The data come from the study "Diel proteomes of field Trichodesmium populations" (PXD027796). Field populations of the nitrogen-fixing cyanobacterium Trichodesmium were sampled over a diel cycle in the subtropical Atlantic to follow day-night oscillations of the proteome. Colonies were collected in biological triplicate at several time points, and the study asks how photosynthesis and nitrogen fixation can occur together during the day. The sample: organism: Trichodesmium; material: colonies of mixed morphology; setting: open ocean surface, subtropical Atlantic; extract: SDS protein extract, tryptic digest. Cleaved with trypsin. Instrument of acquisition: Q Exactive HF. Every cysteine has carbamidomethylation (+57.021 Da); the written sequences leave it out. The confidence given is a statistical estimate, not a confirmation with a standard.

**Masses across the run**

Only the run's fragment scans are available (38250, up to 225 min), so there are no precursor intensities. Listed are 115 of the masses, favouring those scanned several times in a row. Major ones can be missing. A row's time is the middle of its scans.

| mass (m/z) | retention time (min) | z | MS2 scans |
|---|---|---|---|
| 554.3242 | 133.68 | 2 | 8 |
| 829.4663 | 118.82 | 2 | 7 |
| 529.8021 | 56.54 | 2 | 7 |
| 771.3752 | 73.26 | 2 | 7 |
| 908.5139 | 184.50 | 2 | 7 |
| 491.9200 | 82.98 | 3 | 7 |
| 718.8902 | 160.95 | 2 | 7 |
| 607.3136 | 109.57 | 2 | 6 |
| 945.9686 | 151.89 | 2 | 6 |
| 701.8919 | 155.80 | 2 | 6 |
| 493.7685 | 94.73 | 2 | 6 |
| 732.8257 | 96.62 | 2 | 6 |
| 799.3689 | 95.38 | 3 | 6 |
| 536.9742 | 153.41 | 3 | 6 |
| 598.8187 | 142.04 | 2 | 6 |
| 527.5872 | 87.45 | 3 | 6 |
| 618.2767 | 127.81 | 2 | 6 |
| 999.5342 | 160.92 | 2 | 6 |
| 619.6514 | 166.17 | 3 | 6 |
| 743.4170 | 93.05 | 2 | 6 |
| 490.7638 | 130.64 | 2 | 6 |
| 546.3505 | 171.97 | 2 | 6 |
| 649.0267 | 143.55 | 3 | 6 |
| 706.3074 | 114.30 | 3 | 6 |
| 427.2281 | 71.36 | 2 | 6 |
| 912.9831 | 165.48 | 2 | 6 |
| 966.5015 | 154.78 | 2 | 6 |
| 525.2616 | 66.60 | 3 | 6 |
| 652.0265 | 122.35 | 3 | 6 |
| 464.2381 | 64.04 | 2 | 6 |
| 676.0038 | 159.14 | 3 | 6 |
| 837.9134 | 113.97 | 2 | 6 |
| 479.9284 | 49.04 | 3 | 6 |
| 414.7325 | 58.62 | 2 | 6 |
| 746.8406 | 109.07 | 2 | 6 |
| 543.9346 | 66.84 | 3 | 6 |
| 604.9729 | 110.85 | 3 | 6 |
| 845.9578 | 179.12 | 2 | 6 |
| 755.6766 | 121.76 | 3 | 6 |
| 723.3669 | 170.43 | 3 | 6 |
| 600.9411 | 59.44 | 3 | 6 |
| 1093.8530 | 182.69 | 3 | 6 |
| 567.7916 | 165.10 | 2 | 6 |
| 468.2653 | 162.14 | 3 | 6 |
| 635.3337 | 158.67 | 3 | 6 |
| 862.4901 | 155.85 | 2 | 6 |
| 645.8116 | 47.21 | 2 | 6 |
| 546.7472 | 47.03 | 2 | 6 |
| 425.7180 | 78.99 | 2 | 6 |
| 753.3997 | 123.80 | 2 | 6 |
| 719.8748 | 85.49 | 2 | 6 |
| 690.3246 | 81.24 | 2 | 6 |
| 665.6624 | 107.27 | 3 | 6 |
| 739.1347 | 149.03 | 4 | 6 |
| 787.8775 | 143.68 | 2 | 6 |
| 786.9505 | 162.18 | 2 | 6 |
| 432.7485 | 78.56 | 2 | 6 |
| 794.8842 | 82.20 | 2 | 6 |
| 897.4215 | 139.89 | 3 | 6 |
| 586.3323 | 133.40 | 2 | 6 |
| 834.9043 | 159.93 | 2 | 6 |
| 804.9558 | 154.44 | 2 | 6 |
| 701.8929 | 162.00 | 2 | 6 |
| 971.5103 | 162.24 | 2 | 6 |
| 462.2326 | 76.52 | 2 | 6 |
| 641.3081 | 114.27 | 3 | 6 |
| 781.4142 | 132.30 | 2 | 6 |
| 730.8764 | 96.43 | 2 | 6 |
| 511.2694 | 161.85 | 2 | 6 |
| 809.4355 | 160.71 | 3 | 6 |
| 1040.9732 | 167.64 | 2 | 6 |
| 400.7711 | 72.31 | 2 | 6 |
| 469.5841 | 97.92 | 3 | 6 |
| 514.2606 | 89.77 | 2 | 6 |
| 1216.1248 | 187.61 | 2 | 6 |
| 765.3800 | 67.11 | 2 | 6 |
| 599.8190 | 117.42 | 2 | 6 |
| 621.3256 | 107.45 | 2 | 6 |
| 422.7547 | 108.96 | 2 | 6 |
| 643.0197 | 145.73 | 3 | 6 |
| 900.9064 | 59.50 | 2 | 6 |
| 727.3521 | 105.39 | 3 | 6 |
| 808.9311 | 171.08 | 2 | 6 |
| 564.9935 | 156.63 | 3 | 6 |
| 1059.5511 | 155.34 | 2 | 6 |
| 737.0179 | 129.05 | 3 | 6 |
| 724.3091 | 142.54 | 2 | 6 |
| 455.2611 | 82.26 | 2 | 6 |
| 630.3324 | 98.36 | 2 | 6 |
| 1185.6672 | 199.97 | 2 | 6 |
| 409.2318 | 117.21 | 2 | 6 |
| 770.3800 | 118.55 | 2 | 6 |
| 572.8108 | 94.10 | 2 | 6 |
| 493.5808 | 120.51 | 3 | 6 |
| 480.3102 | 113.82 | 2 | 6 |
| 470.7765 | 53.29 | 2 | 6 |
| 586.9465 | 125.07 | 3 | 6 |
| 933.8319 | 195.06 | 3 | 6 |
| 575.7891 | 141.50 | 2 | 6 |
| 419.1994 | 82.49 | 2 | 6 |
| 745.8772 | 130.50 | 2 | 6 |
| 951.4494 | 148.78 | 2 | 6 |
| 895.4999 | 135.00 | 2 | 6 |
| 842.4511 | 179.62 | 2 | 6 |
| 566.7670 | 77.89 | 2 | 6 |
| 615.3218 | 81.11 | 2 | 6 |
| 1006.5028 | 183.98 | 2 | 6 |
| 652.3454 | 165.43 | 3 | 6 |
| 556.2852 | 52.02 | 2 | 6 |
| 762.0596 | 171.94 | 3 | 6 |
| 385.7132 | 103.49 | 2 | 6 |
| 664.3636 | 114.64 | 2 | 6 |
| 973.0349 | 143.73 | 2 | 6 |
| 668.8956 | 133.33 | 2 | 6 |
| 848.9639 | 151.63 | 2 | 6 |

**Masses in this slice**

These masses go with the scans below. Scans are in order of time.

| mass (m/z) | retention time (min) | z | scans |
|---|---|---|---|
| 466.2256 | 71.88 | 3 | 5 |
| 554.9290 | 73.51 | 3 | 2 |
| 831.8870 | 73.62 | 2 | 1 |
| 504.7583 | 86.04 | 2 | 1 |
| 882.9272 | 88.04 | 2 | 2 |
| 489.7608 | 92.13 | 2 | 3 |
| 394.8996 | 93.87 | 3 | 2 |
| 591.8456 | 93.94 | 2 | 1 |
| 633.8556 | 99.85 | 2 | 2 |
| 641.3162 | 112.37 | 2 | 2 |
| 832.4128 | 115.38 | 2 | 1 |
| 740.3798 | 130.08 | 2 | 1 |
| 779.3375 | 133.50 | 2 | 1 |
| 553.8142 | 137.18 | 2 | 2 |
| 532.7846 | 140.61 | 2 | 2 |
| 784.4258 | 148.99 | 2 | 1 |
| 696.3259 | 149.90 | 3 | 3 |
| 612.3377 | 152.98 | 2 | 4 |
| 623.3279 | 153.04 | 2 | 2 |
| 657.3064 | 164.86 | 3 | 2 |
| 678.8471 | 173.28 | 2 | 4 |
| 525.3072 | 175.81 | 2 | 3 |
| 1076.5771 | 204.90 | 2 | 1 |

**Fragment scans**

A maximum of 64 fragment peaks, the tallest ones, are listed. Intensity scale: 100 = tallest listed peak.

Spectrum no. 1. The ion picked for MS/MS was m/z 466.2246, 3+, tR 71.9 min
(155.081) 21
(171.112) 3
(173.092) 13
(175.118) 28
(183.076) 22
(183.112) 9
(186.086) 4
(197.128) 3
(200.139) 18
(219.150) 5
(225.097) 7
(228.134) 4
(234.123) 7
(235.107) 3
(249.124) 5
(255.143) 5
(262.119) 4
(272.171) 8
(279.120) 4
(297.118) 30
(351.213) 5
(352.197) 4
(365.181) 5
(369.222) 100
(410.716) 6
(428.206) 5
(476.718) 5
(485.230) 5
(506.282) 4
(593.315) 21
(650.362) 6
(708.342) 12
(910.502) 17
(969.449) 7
Putative peptide: EANINFDSHPPR - 0.99
Fragment matches: 175.118 y1; 272.171 y2; 369.222 y3; 506.282 y4; 593.315 y5; 708.342 y6; 969.449 y8; 485.230 y8++; 428.206 b4; 255.143 y2-NH3; 351.213 y3-H2O; 352.197 y3-NH3; 476.718 y8-NH3++; 183.076 b2-H2O; 297.118 b3-H2O; 173.092 a2; 186.086 internal-AN; 200.139 internal-NI-CO; 225.097 internal-SH; 228.134 internal-NI; 234.123 internal-NF-CO; 262.119 internal-NF

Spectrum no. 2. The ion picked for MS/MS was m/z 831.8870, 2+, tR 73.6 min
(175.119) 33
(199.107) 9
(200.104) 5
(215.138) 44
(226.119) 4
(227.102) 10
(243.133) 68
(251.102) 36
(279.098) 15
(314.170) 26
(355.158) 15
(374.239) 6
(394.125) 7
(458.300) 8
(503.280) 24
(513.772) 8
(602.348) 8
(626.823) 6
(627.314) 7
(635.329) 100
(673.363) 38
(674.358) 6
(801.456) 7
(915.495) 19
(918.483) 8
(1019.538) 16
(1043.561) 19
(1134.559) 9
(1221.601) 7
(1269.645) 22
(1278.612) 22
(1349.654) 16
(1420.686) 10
Putative peptide: DYDPEQNKGNVLDR - 0.99
Fragment matches: 175.119 y1; 673.363 y6; 801.456 y7; 915.495 y8; 1043.561 y9; 1269.645 y11; 635.329 y11++; 279.098 b2; 394.125 b3; 513.772 y9-NH3++; 626.823 y11-NH3++; 251.102 a2; 199.107 internal-PE-CO; 227.102 internal-PE

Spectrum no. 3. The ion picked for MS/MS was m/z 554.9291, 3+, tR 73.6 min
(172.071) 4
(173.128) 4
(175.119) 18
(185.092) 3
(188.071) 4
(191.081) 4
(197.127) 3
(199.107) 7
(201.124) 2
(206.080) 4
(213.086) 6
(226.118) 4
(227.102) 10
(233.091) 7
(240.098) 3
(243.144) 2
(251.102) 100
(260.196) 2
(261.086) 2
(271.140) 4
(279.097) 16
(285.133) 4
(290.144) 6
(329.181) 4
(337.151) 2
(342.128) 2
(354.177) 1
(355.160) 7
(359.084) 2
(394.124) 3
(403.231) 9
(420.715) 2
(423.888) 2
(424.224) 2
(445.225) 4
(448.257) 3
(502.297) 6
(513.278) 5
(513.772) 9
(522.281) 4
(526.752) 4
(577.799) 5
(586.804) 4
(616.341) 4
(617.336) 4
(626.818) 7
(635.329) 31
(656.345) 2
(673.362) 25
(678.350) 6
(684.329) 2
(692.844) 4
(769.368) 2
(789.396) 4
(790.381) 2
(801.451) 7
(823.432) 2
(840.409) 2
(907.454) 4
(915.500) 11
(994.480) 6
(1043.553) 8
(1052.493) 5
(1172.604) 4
Same neutral mass as scan 2, at another charge and at about the same time. Shared peaks include that scan's b2, b3, y1, y6, y7, y8, y9 and y11++.
Putative peptide: DYDPEQNKGNVLDR - 0.99
Fragment matches: 175.119 y1; 290.144 y2; 403.231 y3; 502.297 y4; 616.341 y5; 673.362 y6; 801.451 y7; 915.500 y8; 1043.553 y9; 522.281 y9++; 1172.604 y10; 586.804 y10++; 635.329 y11++; 423.888 y11+++; 692.844 y12++; 279.097 b2; 394.124 b3; 513.278 y9-H2O++; 513.772 y9-NH3++; 577.799 y10-H2O++; 626.818 y11-NH3++; 684.329 y12-NH3++; 261.086 b2-H2O; 251.102 a2; 172.071 internal-GN; 185.092 internal-DP-CO; 199.107 internal-PE-CO; 213.086 internal-DP; 227.102 internal-PE; 243.144 internal-NK; 271.140 internal-GNV; 337.151 internal-PEQ-H2O; 342.128 internal-DPE; 355.160 internal-PEQ; 424.224 y11+++ 13C

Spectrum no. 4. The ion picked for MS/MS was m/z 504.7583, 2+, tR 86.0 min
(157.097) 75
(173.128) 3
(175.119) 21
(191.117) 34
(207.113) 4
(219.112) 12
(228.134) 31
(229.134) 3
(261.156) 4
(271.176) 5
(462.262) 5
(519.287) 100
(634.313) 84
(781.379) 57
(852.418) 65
Putative peptide: GVAFDGSSIR - 0.99
Fragment matches: 175.119 y1; 462.262 y4; 519.287 y5; 634.313 y6; 781.379 y7; 852.418 y8; 157.097 b2; 228.134 b3; 271.176 y2-NH3; 191.117 internal-AF-CO; 219.112 internal-AF

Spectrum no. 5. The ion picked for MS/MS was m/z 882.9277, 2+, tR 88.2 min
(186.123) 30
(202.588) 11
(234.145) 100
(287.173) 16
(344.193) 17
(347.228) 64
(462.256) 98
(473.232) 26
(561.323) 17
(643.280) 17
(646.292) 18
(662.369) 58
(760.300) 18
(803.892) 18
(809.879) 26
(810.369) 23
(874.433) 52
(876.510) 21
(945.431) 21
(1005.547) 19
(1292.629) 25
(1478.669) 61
Putative peptide: TGKGEGDDE(me)TVTVDLSK - 0.70 or none of these - 0.30
Fragment matches: 234.145 y2; 347.228 y3; 462.256 y4; 561.323 y5; 662.369 y6; 1005.547 y9; 1292.629 y12; 1478.669 y14; 803.892 y15++; 287.173 b3; 344.193 b4; 473.232 b5; 760.300 b8; 809.879 b16++; 186.123 internal-GK

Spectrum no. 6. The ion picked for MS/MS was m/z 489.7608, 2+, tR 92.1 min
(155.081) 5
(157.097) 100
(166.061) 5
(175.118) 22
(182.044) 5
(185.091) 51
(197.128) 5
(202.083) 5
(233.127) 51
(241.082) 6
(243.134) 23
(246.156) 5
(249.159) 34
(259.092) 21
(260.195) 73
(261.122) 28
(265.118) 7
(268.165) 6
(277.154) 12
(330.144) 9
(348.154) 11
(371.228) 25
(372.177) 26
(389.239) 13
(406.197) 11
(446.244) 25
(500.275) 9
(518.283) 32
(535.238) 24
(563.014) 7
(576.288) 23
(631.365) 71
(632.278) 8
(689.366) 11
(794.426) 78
Putative peptide: SPYLEELK - 0.99
Fragment matches: 260.195 y2; 389.239 y3; 518.283 y4; 631.365 y5; 794.426 y6; 446.244 y7++; 185.091 b2; 348.154 b3; 371.228 y3-H2O; 500.275 y4-H2O; 330.144 b3-H2O; 157.097 a2; 233.127 internal-PY-CO; 241.082 internal-EE-H2O; 243.134 internal-LE; 249.159 internal-YL-CO; 259.092 internal-EE; 261.122 internal-PY; 277.154 internal-YL; 372.177 internal-LEE; 406.197 internal-YLE; 535.238 internal-YLEE

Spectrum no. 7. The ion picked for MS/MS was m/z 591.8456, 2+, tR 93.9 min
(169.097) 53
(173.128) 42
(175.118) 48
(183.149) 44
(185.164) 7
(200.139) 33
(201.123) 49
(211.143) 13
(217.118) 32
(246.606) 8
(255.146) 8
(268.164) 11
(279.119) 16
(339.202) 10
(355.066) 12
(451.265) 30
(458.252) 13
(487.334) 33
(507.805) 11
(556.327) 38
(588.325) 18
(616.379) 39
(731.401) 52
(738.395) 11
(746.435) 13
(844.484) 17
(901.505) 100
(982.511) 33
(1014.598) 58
Putative peptide: APLGLDEAIKR - 0.99
Fragment matches: 175.118 y1; 487.334 y4; 616.379 y5; 731.401 y6; 844.484 y7; 901.505 y8; 451.265 y8++; 1014.598 y9; 507.805 y9++; 556.327 y10++; 169.097 b2; 339.202 b4; 183.149 internal-PL-CO; 211.143 internal-PL; 268.164 internal-PLG

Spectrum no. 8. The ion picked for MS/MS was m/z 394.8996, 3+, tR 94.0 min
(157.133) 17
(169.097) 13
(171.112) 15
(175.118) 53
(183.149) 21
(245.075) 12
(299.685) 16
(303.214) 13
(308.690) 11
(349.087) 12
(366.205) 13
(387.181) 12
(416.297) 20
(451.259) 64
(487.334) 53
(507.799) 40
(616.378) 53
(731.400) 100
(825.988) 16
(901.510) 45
The same neutral mass as scan 7, in a different charge state and at about the same time. The peaks in common include that scan's b2, y1, y4, y5, y6, y8, y8++ and y9++.
Putative peptide: APLGLDEAIKR - 0.99
Fragment matches: 175.118 y1; 303.214 y2; 416.297 y3; 487.334 y4; 616.378 y5; 308.690 y5++; 731.400 y6; 366.205 y6++; 901.510 y8; 451.259 y8++; 507.799 y9++; 169.097 b2; 299.685 y5-H2O++; 171.112 internal-LG; 245.075 internal-DE

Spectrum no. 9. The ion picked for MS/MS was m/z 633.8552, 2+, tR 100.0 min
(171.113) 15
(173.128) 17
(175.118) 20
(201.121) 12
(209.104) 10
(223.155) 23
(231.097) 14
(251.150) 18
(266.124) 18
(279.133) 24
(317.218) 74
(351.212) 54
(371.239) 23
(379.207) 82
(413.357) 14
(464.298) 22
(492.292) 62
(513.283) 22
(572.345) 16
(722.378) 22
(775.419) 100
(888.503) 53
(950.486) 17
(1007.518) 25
Putative peptide: no peptide assigned

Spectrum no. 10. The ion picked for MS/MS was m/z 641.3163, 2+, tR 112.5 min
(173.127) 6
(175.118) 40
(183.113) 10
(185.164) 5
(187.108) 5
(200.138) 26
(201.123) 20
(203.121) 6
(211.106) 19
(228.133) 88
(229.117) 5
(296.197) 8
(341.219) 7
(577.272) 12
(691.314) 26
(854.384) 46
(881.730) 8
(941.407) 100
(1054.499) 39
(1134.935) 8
Putative peptide: no reliable match

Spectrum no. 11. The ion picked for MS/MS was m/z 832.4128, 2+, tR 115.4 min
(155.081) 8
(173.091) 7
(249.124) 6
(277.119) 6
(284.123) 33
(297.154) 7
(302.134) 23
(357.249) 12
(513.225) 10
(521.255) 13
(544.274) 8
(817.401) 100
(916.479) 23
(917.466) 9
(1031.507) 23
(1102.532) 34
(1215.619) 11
Putative peptide: ATEFLADVPAQTDASK - 0.99
Fragment matches: 521.255 y5; 817.401 y8; 916.479 y9; 1031.507 y10; 1102.532 y11; 1215.619 y12; 173.091 b2; 302.134 b3; 155.081 b2-H2O; 284.123 b3-H2O; 544.274 b5-H2O; 249.124 internal-EF-CO; 277.119 internal-EF; 297.154 internal-PAQ; 513.225 internal-PAQTD

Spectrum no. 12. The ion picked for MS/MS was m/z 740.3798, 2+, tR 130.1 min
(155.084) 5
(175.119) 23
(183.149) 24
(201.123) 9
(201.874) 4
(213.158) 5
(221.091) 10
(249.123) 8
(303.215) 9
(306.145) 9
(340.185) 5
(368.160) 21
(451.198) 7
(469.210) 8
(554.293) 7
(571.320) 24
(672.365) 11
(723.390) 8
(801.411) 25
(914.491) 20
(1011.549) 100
Putative peptide: YGFTPIETPAVER - 0.99
Fragment matches: 175.119 y1; 571.320 y5; 672.365 y6; 801.411 y7; 914.491 y8; 1011.549 y9; 221.091 b2; 368.160 b3; 469.210 b4; 554.293 y5-NH3; 451.198 b4-H2O; 249.123 internal-FT; 306.145 internal-GFT; 340.185 internal-PIE

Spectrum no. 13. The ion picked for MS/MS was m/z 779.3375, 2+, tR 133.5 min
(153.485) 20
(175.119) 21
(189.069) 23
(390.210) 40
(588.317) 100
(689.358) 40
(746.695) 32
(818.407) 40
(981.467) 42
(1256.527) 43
Putative peptide: MGLDCYETPTGWK - 0.99
Fragment matches: 390.210 y3; 588.317 y5; 689.358 y6; 818.407 y7; 981.467 y8; 1256.527 y10; 189.069 b2

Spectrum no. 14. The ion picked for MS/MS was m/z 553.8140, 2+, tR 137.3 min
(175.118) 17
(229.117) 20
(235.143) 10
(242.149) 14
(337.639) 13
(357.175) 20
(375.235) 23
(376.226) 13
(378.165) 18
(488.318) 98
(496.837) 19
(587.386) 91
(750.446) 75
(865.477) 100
Putative peptide: AGLDYVILSR - 0.99
Fragment matches: 175.118 y1; 375.235 y3; 488.318 y4; 587.386 y5; 750.446 y6; 865.477 y7; 242.149 b3; 357.175 b4; 229.117 internal-LD; 378.165 internal-DYV

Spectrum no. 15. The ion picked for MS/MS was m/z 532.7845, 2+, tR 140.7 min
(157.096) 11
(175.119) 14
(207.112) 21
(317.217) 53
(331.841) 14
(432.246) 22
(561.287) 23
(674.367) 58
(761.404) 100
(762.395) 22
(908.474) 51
Putative peptide: GVFSLEDGLK - 0.99
Fragment matches: 317.217 y3; 432.246 y4; 561.287 y5; 674.367 y6; 761.404 y7; 908.474 y8; 157.096 b2

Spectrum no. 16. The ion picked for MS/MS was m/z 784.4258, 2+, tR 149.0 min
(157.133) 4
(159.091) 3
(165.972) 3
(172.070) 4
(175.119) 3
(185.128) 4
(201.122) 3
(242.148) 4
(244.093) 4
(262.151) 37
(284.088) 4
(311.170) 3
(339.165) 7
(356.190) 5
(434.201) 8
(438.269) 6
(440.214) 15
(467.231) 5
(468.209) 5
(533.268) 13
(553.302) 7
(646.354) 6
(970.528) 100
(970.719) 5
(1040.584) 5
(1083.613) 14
Putative peptide: LAGNELPNLIVGDSR - 0.99
Fragment matches: 175.119 y1; 262.151 y2; 434.201 y4; 533.268 y5; 646.354 y6; 970.528 y9; 1083.613 y10; 185.128 b2; 242.148 b3; 356.190 b4; 339.165 b4-NH3; 467.231 b5-H2O; 468.209 b5-NH3; 157.133 a2; 172.070 internal-GN; 244.093 internal-NE; 438.269 internal-LPNL

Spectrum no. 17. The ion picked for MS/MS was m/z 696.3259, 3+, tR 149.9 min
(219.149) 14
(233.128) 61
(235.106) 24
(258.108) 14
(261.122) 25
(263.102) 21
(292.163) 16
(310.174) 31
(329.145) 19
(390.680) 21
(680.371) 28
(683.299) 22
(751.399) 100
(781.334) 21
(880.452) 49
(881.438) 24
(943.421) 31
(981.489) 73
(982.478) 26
Putative peptide: YKDFEPYYTEAEQLYK - 0.99
Fragment matches: 310.174 y2; 680.371 y5; 751.399 y6; 880.452 y7; 981.489 y8; 292.163 b2; 683.299 b5; 390.680 b6++; 943.421 b7; 233.128 internal-PY-CO; 235.106 internal-DF-CO; 258.108 internal-EQ; 261.122 internal-PY; 263.102 internal-DF; 329.145 internal-AEQ

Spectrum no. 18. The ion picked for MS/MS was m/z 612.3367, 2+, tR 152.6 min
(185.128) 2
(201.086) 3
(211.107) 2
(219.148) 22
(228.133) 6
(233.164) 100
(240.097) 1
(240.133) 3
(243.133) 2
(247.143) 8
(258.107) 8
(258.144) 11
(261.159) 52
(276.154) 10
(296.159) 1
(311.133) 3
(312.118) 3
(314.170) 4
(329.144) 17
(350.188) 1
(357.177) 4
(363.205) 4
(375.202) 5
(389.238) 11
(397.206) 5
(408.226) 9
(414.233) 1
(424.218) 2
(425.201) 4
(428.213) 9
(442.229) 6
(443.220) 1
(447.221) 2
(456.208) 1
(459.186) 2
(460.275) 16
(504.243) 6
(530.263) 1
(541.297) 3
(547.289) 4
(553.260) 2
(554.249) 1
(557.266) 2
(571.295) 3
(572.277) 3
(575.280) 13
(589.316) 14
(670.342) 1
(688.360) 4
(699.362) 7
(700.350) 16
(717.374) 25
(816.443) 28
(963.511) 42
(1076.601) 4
Putative peptide: FLFVQEAIEK - 0.99
Fragment matches: 276.154 y2; 389.238 y3; 460.275 y4; 589.316 y5; 717.374 y6; 816.443 y7; 963.511 y8; 1076.601 y9; 261.159 b2; 408.226 b3; 258.144 y2-H2O; 699.362 y6-H2O; 700.350 y6-NH3; 350.188 y6-H2O++; 233.164 a2; 185.128 internal-AI; 201.086 internal-EA; 219.148 internal-FV-CO; 228.133 internal-VQ; 240.097 internal-QE-H2O; 243.133 internal-IE; 247.143 internal-FV; 258.107 internal-QE; 296.159 internal-EAI-H2O; 311.133 internal-QEA-H2O; 314.170 internal-EAI; 329.144 internal-QEA; 357.177 internal-VQE; 375.202 internal-FVQ; 428.213 internal-VQEA; 442.229 internal-QEAI; 504.243 internal-FVQE

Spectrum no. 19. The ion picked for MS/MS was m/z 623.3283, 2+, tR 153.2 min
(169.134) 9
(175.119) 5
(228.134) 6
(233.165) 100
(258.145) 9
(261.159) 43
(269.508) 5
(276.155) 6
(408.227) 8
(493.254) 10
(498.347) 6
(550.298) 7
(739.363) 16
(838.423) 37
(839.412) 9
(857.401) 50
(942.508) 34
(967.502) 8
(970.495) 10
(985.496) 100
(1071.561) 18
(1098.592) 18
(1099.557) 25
Against scan 18, this peptide measures about 21.98 Da heavier. Shared peaks include that scan's b2, b3 and y2. Moved by the same mass: that scan's y6 to 739.363, y7 to 838.423, y8 to 985.496, y9 to 1098.592.
Putative peptide: FLFVQEAIEK + a sodium ion in place of a proton (+21.982 Da) (site open) - 0.90
Fragment matches: 276.155 y2; 739.363 y6; 838.423 y7; 985.496 y8; 493.254 y8++; 1098.592 y9; 261.159 b2; 408.227 b3; 857.401 b7; 970.495 b8; 1099.557 b9; 258.145 y2-H2O; 967.502 y8-H2O; 839.412 b7-H2O; 233.165 a2; 942.508 a8; 228.134 internal-VQ

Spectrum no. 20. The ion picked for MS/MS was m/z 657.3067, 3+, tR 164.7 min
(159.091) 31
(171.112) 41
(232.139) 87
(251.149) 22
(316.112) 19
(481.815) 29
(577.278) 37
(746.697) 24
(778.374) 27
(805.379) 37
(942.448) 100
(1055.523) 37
Putative peptide: no peptide assigned

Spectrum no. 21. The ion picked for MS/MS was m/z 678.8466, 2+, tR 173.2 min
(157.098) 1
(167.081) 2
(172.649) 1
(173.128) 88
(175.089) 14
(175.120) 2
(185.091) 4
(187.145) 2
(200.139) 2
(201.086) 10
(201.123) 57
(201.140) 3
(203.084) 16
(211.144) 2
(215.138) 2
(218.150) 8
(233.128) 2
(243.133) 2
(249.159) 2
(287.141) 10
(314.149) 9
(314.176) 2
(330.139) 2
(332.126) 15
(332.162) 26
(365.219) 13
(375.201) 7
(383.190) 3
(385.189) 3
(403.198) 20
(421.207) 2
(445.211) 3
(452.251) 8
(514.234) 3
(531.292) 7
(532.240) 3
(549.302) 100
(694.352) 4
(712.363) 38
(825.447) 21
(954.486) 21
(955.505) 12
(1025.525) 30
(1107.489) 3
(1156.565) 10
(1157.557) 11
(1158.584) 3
Putative peptide: SLMAELYPSFAK - 0.99
Fragment matches: 218.150 y2; 365.219 y3; 452.251 y4; 549.302 y5; 712.363 y6; 825.447 y7; 954.486 y8; 1025.525 y9; 1156.565 y10; 201.123 b2; 332.162 b3; 403.198 b4; 532.240 b5; 200.139 y2-H2O; 531.292 y5-H2O; 694.352 y6-H2O; 314.149 b3-H2O; 385.189 b4-H2O; 514.234 b5-H2O; 173.128 a2; 157.098 internal-PS-CO; 167.081 internal-PS-H2O; 175.089 internal-MA-CO; 185.091 internal-PS; 201.086 internal-AE; 203.084 internal-MA; 215.138 internal-EL-CO; 243.133 internal-EL; 332.126 internal-MAE; 445.211 internal-LMAE

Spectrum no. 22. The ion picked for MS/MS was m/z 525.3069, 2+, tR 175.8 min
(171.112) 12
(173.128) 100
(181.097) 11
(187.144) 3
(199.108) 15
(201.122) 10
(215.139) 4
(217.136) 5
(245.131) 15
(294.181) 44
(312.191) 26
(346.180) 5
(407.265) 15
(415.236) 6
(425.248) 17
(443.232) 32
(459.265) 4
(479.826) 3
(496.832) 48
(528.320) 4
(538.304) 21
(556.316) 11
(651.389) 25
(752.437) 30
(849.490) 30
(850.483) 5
Putative peptide: SIPTLMIFK - 0.50 or SIPTLMLFK - 0.50
The sequence fits with Ile and with Leu.
Fragment matches (top candidate): 294.181 y2; 407.265 y3; 538.304 y4; 651.389 y5; 752.437 y6; 849.490 y7; 425.248 y7++; 201.122 b2; 173.128 a2; 171.112 internal-PT-CO; 181.097 internal-PT-H2O; 187.144 internal-TL-CO; 199.108 internal-PT; 215.139 internal-TL; 217.136 internal-LM-CO; 245.131 internal-LM; 312.191 internal-IPT; 346.180 internal-TLM; 443.232 internal-PTLM; 459.265 internal-TLMI; 556.316 internal-PTLMI

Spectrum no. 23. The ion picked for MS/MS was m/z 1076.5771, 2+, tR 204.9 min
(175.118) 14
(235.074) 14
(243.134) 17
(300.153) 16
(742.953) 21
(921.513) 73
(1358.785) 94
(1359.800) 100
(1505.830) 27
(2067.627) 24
Putative peptide: LEGISM(ox)FPINLGQTFSLLR - 0.90
Fragment matches: 175.118 y1; 921.513 y8; 1358.785 y12; 1505.830 y13; 243.134 b2; 300.153 b3; 235.074 internal-SM(ox); 1359.800 y12 13C

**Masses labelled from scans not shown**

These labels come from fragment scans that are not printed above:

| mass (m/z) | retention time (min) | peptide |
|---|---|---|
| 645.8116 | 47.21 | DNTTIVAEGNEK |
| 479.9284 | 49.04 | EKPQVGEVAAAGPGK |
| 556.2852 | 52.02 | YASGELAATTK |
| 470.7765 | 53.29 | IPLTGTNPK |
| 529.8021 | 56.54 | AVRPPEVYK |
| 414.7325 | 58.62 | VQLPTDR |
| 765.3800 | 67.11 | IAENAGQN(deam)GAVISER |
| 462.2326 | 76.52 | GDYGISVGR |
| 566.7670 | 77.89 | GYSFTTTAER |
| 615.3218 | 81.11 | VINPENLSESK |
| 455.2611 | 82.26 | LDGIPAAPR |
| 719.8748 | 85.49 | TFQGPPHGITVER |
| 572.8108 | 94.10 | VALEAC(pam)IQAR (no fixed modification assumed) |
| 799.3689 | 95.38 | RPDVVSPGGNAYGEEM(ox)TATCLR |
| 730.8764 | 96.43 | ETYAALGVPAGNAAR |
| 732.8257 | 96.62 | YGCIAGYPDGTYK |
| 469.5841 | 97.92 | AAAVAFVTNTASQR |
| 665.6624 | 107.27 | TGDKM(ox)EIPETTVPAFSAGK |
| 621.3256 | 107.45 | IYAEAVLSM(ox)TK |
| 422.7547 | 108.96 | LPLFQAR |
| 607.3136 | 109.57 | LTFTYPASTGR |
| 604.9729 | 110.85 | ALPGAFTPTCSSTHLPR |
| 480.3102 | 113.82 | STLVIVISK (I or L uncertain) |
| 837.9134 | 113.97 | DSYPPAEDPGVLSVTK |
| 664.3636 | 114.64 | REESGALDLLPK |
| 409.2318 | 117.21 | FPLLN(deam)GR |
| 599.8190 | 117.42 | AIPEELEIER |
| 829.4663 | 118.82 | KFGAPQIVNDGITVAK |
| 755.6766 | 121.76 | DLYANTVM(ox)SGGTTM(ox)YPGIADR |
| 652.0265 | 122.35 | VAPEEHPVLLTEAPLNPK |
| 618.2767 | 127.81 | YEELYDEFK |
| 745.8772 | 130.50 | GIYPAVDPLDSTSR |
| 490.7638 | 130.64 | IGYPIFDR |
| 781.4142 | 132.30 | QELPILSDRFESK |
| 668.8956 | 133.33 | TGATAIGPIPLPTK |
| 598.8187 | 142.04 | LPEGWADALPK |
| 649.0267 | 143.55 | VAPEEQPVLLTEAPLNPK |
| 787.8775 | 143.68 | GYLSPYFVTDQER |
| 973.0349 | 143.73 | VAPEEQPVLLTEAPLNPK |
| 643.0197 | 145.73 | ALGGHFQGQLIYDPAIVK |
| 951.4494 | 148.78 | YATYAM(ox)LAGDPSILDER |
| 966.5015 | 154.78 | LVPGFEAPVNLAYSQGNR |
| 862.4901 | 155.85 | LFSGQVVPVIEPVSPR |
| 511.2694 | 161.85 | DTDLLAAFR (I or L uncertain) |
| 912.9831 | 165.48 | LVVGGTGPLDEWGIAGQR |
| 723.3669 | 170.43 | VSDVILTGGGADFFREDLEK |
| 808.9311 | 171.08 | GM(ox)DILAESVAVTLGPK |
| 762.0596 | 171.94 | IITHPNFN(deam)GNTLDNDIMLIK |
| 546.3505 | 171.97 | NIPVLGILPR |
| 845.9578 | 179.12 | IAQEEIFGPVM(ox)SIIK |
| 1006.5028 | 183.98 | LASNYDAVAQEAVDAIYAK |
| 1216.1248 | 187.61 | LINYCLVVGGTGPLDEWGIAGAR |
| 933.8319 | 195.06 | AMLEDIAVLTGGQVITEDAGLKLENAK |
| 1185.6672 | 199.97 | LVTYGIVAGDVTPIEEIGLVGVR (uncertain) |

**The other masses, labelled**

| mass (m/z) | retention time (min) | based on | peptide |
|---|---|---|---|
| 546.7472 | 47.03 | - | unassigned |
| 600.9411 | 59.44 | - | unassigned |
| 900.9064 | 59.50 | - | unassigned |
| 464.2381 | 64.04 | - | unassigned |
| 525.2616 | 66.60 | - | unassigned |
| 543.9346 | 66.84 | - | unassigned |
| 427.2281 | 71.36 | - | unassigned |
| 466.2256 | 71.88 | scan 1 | EANINFDSHPPR |
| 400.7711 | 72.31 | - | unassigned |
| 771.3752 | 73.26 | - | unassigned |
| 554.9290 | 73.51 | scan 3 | DYDPEQNKGNVLDR |
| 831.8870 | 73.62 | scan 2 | DYDPEQNKGNVLDR |
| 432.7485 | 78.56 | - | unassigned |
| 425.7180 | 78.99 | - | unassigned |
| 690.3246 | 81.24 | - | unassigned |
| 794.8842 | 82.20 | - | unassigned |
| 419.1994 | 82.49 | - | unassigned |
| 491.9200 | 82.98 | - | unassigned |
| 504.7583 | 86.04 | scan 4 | GVAFDGSSIR |
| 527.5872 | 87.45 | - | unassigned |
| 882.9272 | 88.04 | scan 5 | TGKGEGDDE(me)TVTVDLSK (uncertain) |
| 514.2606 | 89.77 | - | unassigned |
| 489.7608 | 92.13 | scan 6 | SPYLEELK |
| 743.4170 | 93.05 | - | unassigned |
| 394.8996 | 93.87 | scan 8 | APLGLDEAIKR |
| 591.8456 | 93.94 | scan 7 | APLGLDEAIKR |
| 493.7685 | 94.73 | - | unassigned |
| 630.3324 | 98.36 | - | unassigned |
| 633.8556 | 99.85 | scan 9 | unassigned |
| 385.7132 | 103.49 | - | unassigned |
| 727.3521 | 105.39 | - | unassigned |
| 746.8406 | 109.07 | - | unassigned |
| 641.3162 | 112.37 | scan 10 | unassigned |
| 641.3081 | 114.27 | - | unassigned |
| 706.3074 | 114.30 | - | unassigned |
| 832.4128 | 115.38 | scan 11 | ATEFLADVPAQTDASK |
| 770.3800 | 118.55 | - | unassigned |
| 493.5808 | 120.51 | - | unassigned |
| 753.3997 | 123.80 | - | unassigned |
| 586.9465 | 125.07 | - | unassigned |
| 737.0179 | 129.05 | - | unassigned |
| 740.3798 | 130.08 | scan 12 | YGFTPIETPAVER |
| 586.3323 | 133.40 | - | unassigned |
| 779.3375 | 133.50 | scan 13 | MGLDCYETPTGWK |
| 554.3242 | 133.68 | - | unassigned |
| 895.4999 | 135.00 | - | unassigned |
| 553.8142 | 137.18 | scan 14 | AGLDYVILSR |
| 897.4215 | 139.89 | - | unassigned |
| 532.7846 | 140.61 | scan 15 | GVFSLEDGLK |
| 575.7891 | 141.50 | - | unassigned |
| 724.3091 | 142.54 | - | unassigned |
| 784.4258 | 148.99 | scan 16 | LAGNELPNLIVGDSR |
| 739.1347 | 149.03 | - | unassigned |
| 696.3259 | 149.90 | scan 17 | YKDFEPYYTEAEQLYK |
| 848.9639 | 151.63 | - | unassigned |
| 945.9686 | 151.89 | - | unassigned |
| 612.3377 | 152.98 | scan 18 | FLFVQEAIEK |
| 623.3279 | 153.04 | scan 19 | FLFVQEAIEK + a sodium ion in place of a proton (+21.982 Da) (site open) |
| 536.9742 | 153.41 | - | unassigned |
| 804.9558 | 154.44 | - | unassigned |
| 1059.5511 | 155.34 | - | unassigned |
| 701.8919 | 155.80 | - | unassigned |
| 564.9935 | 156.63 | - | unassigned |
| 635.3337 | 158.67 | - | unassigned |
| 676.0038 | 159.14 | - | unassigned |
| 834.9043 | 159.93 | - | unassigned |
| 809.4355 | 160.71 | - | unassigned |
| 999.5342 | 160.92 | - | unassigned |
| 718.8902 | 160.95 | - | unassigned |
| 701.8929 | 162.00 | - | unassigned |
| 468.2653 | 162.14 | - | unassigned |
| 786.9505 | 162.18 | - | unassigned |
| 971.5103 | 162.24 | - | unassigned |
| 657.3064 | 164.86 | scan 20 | unassigned |
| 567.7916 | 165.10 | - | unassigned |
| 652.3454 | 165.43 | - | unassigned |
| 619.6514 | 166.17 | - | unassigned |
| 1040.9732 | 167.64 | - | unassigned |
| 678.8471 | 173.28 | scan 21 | SLMAELYPSFAK |
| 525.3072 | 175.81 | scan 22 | SIPTLMIFK (I or L uncertain) |
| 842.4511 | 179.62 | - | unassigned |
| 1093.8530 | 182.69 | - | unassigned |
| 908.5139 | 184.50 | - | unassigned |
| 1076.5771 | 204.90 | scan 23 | LEGISM(ox)FPINLGQTFSLLR |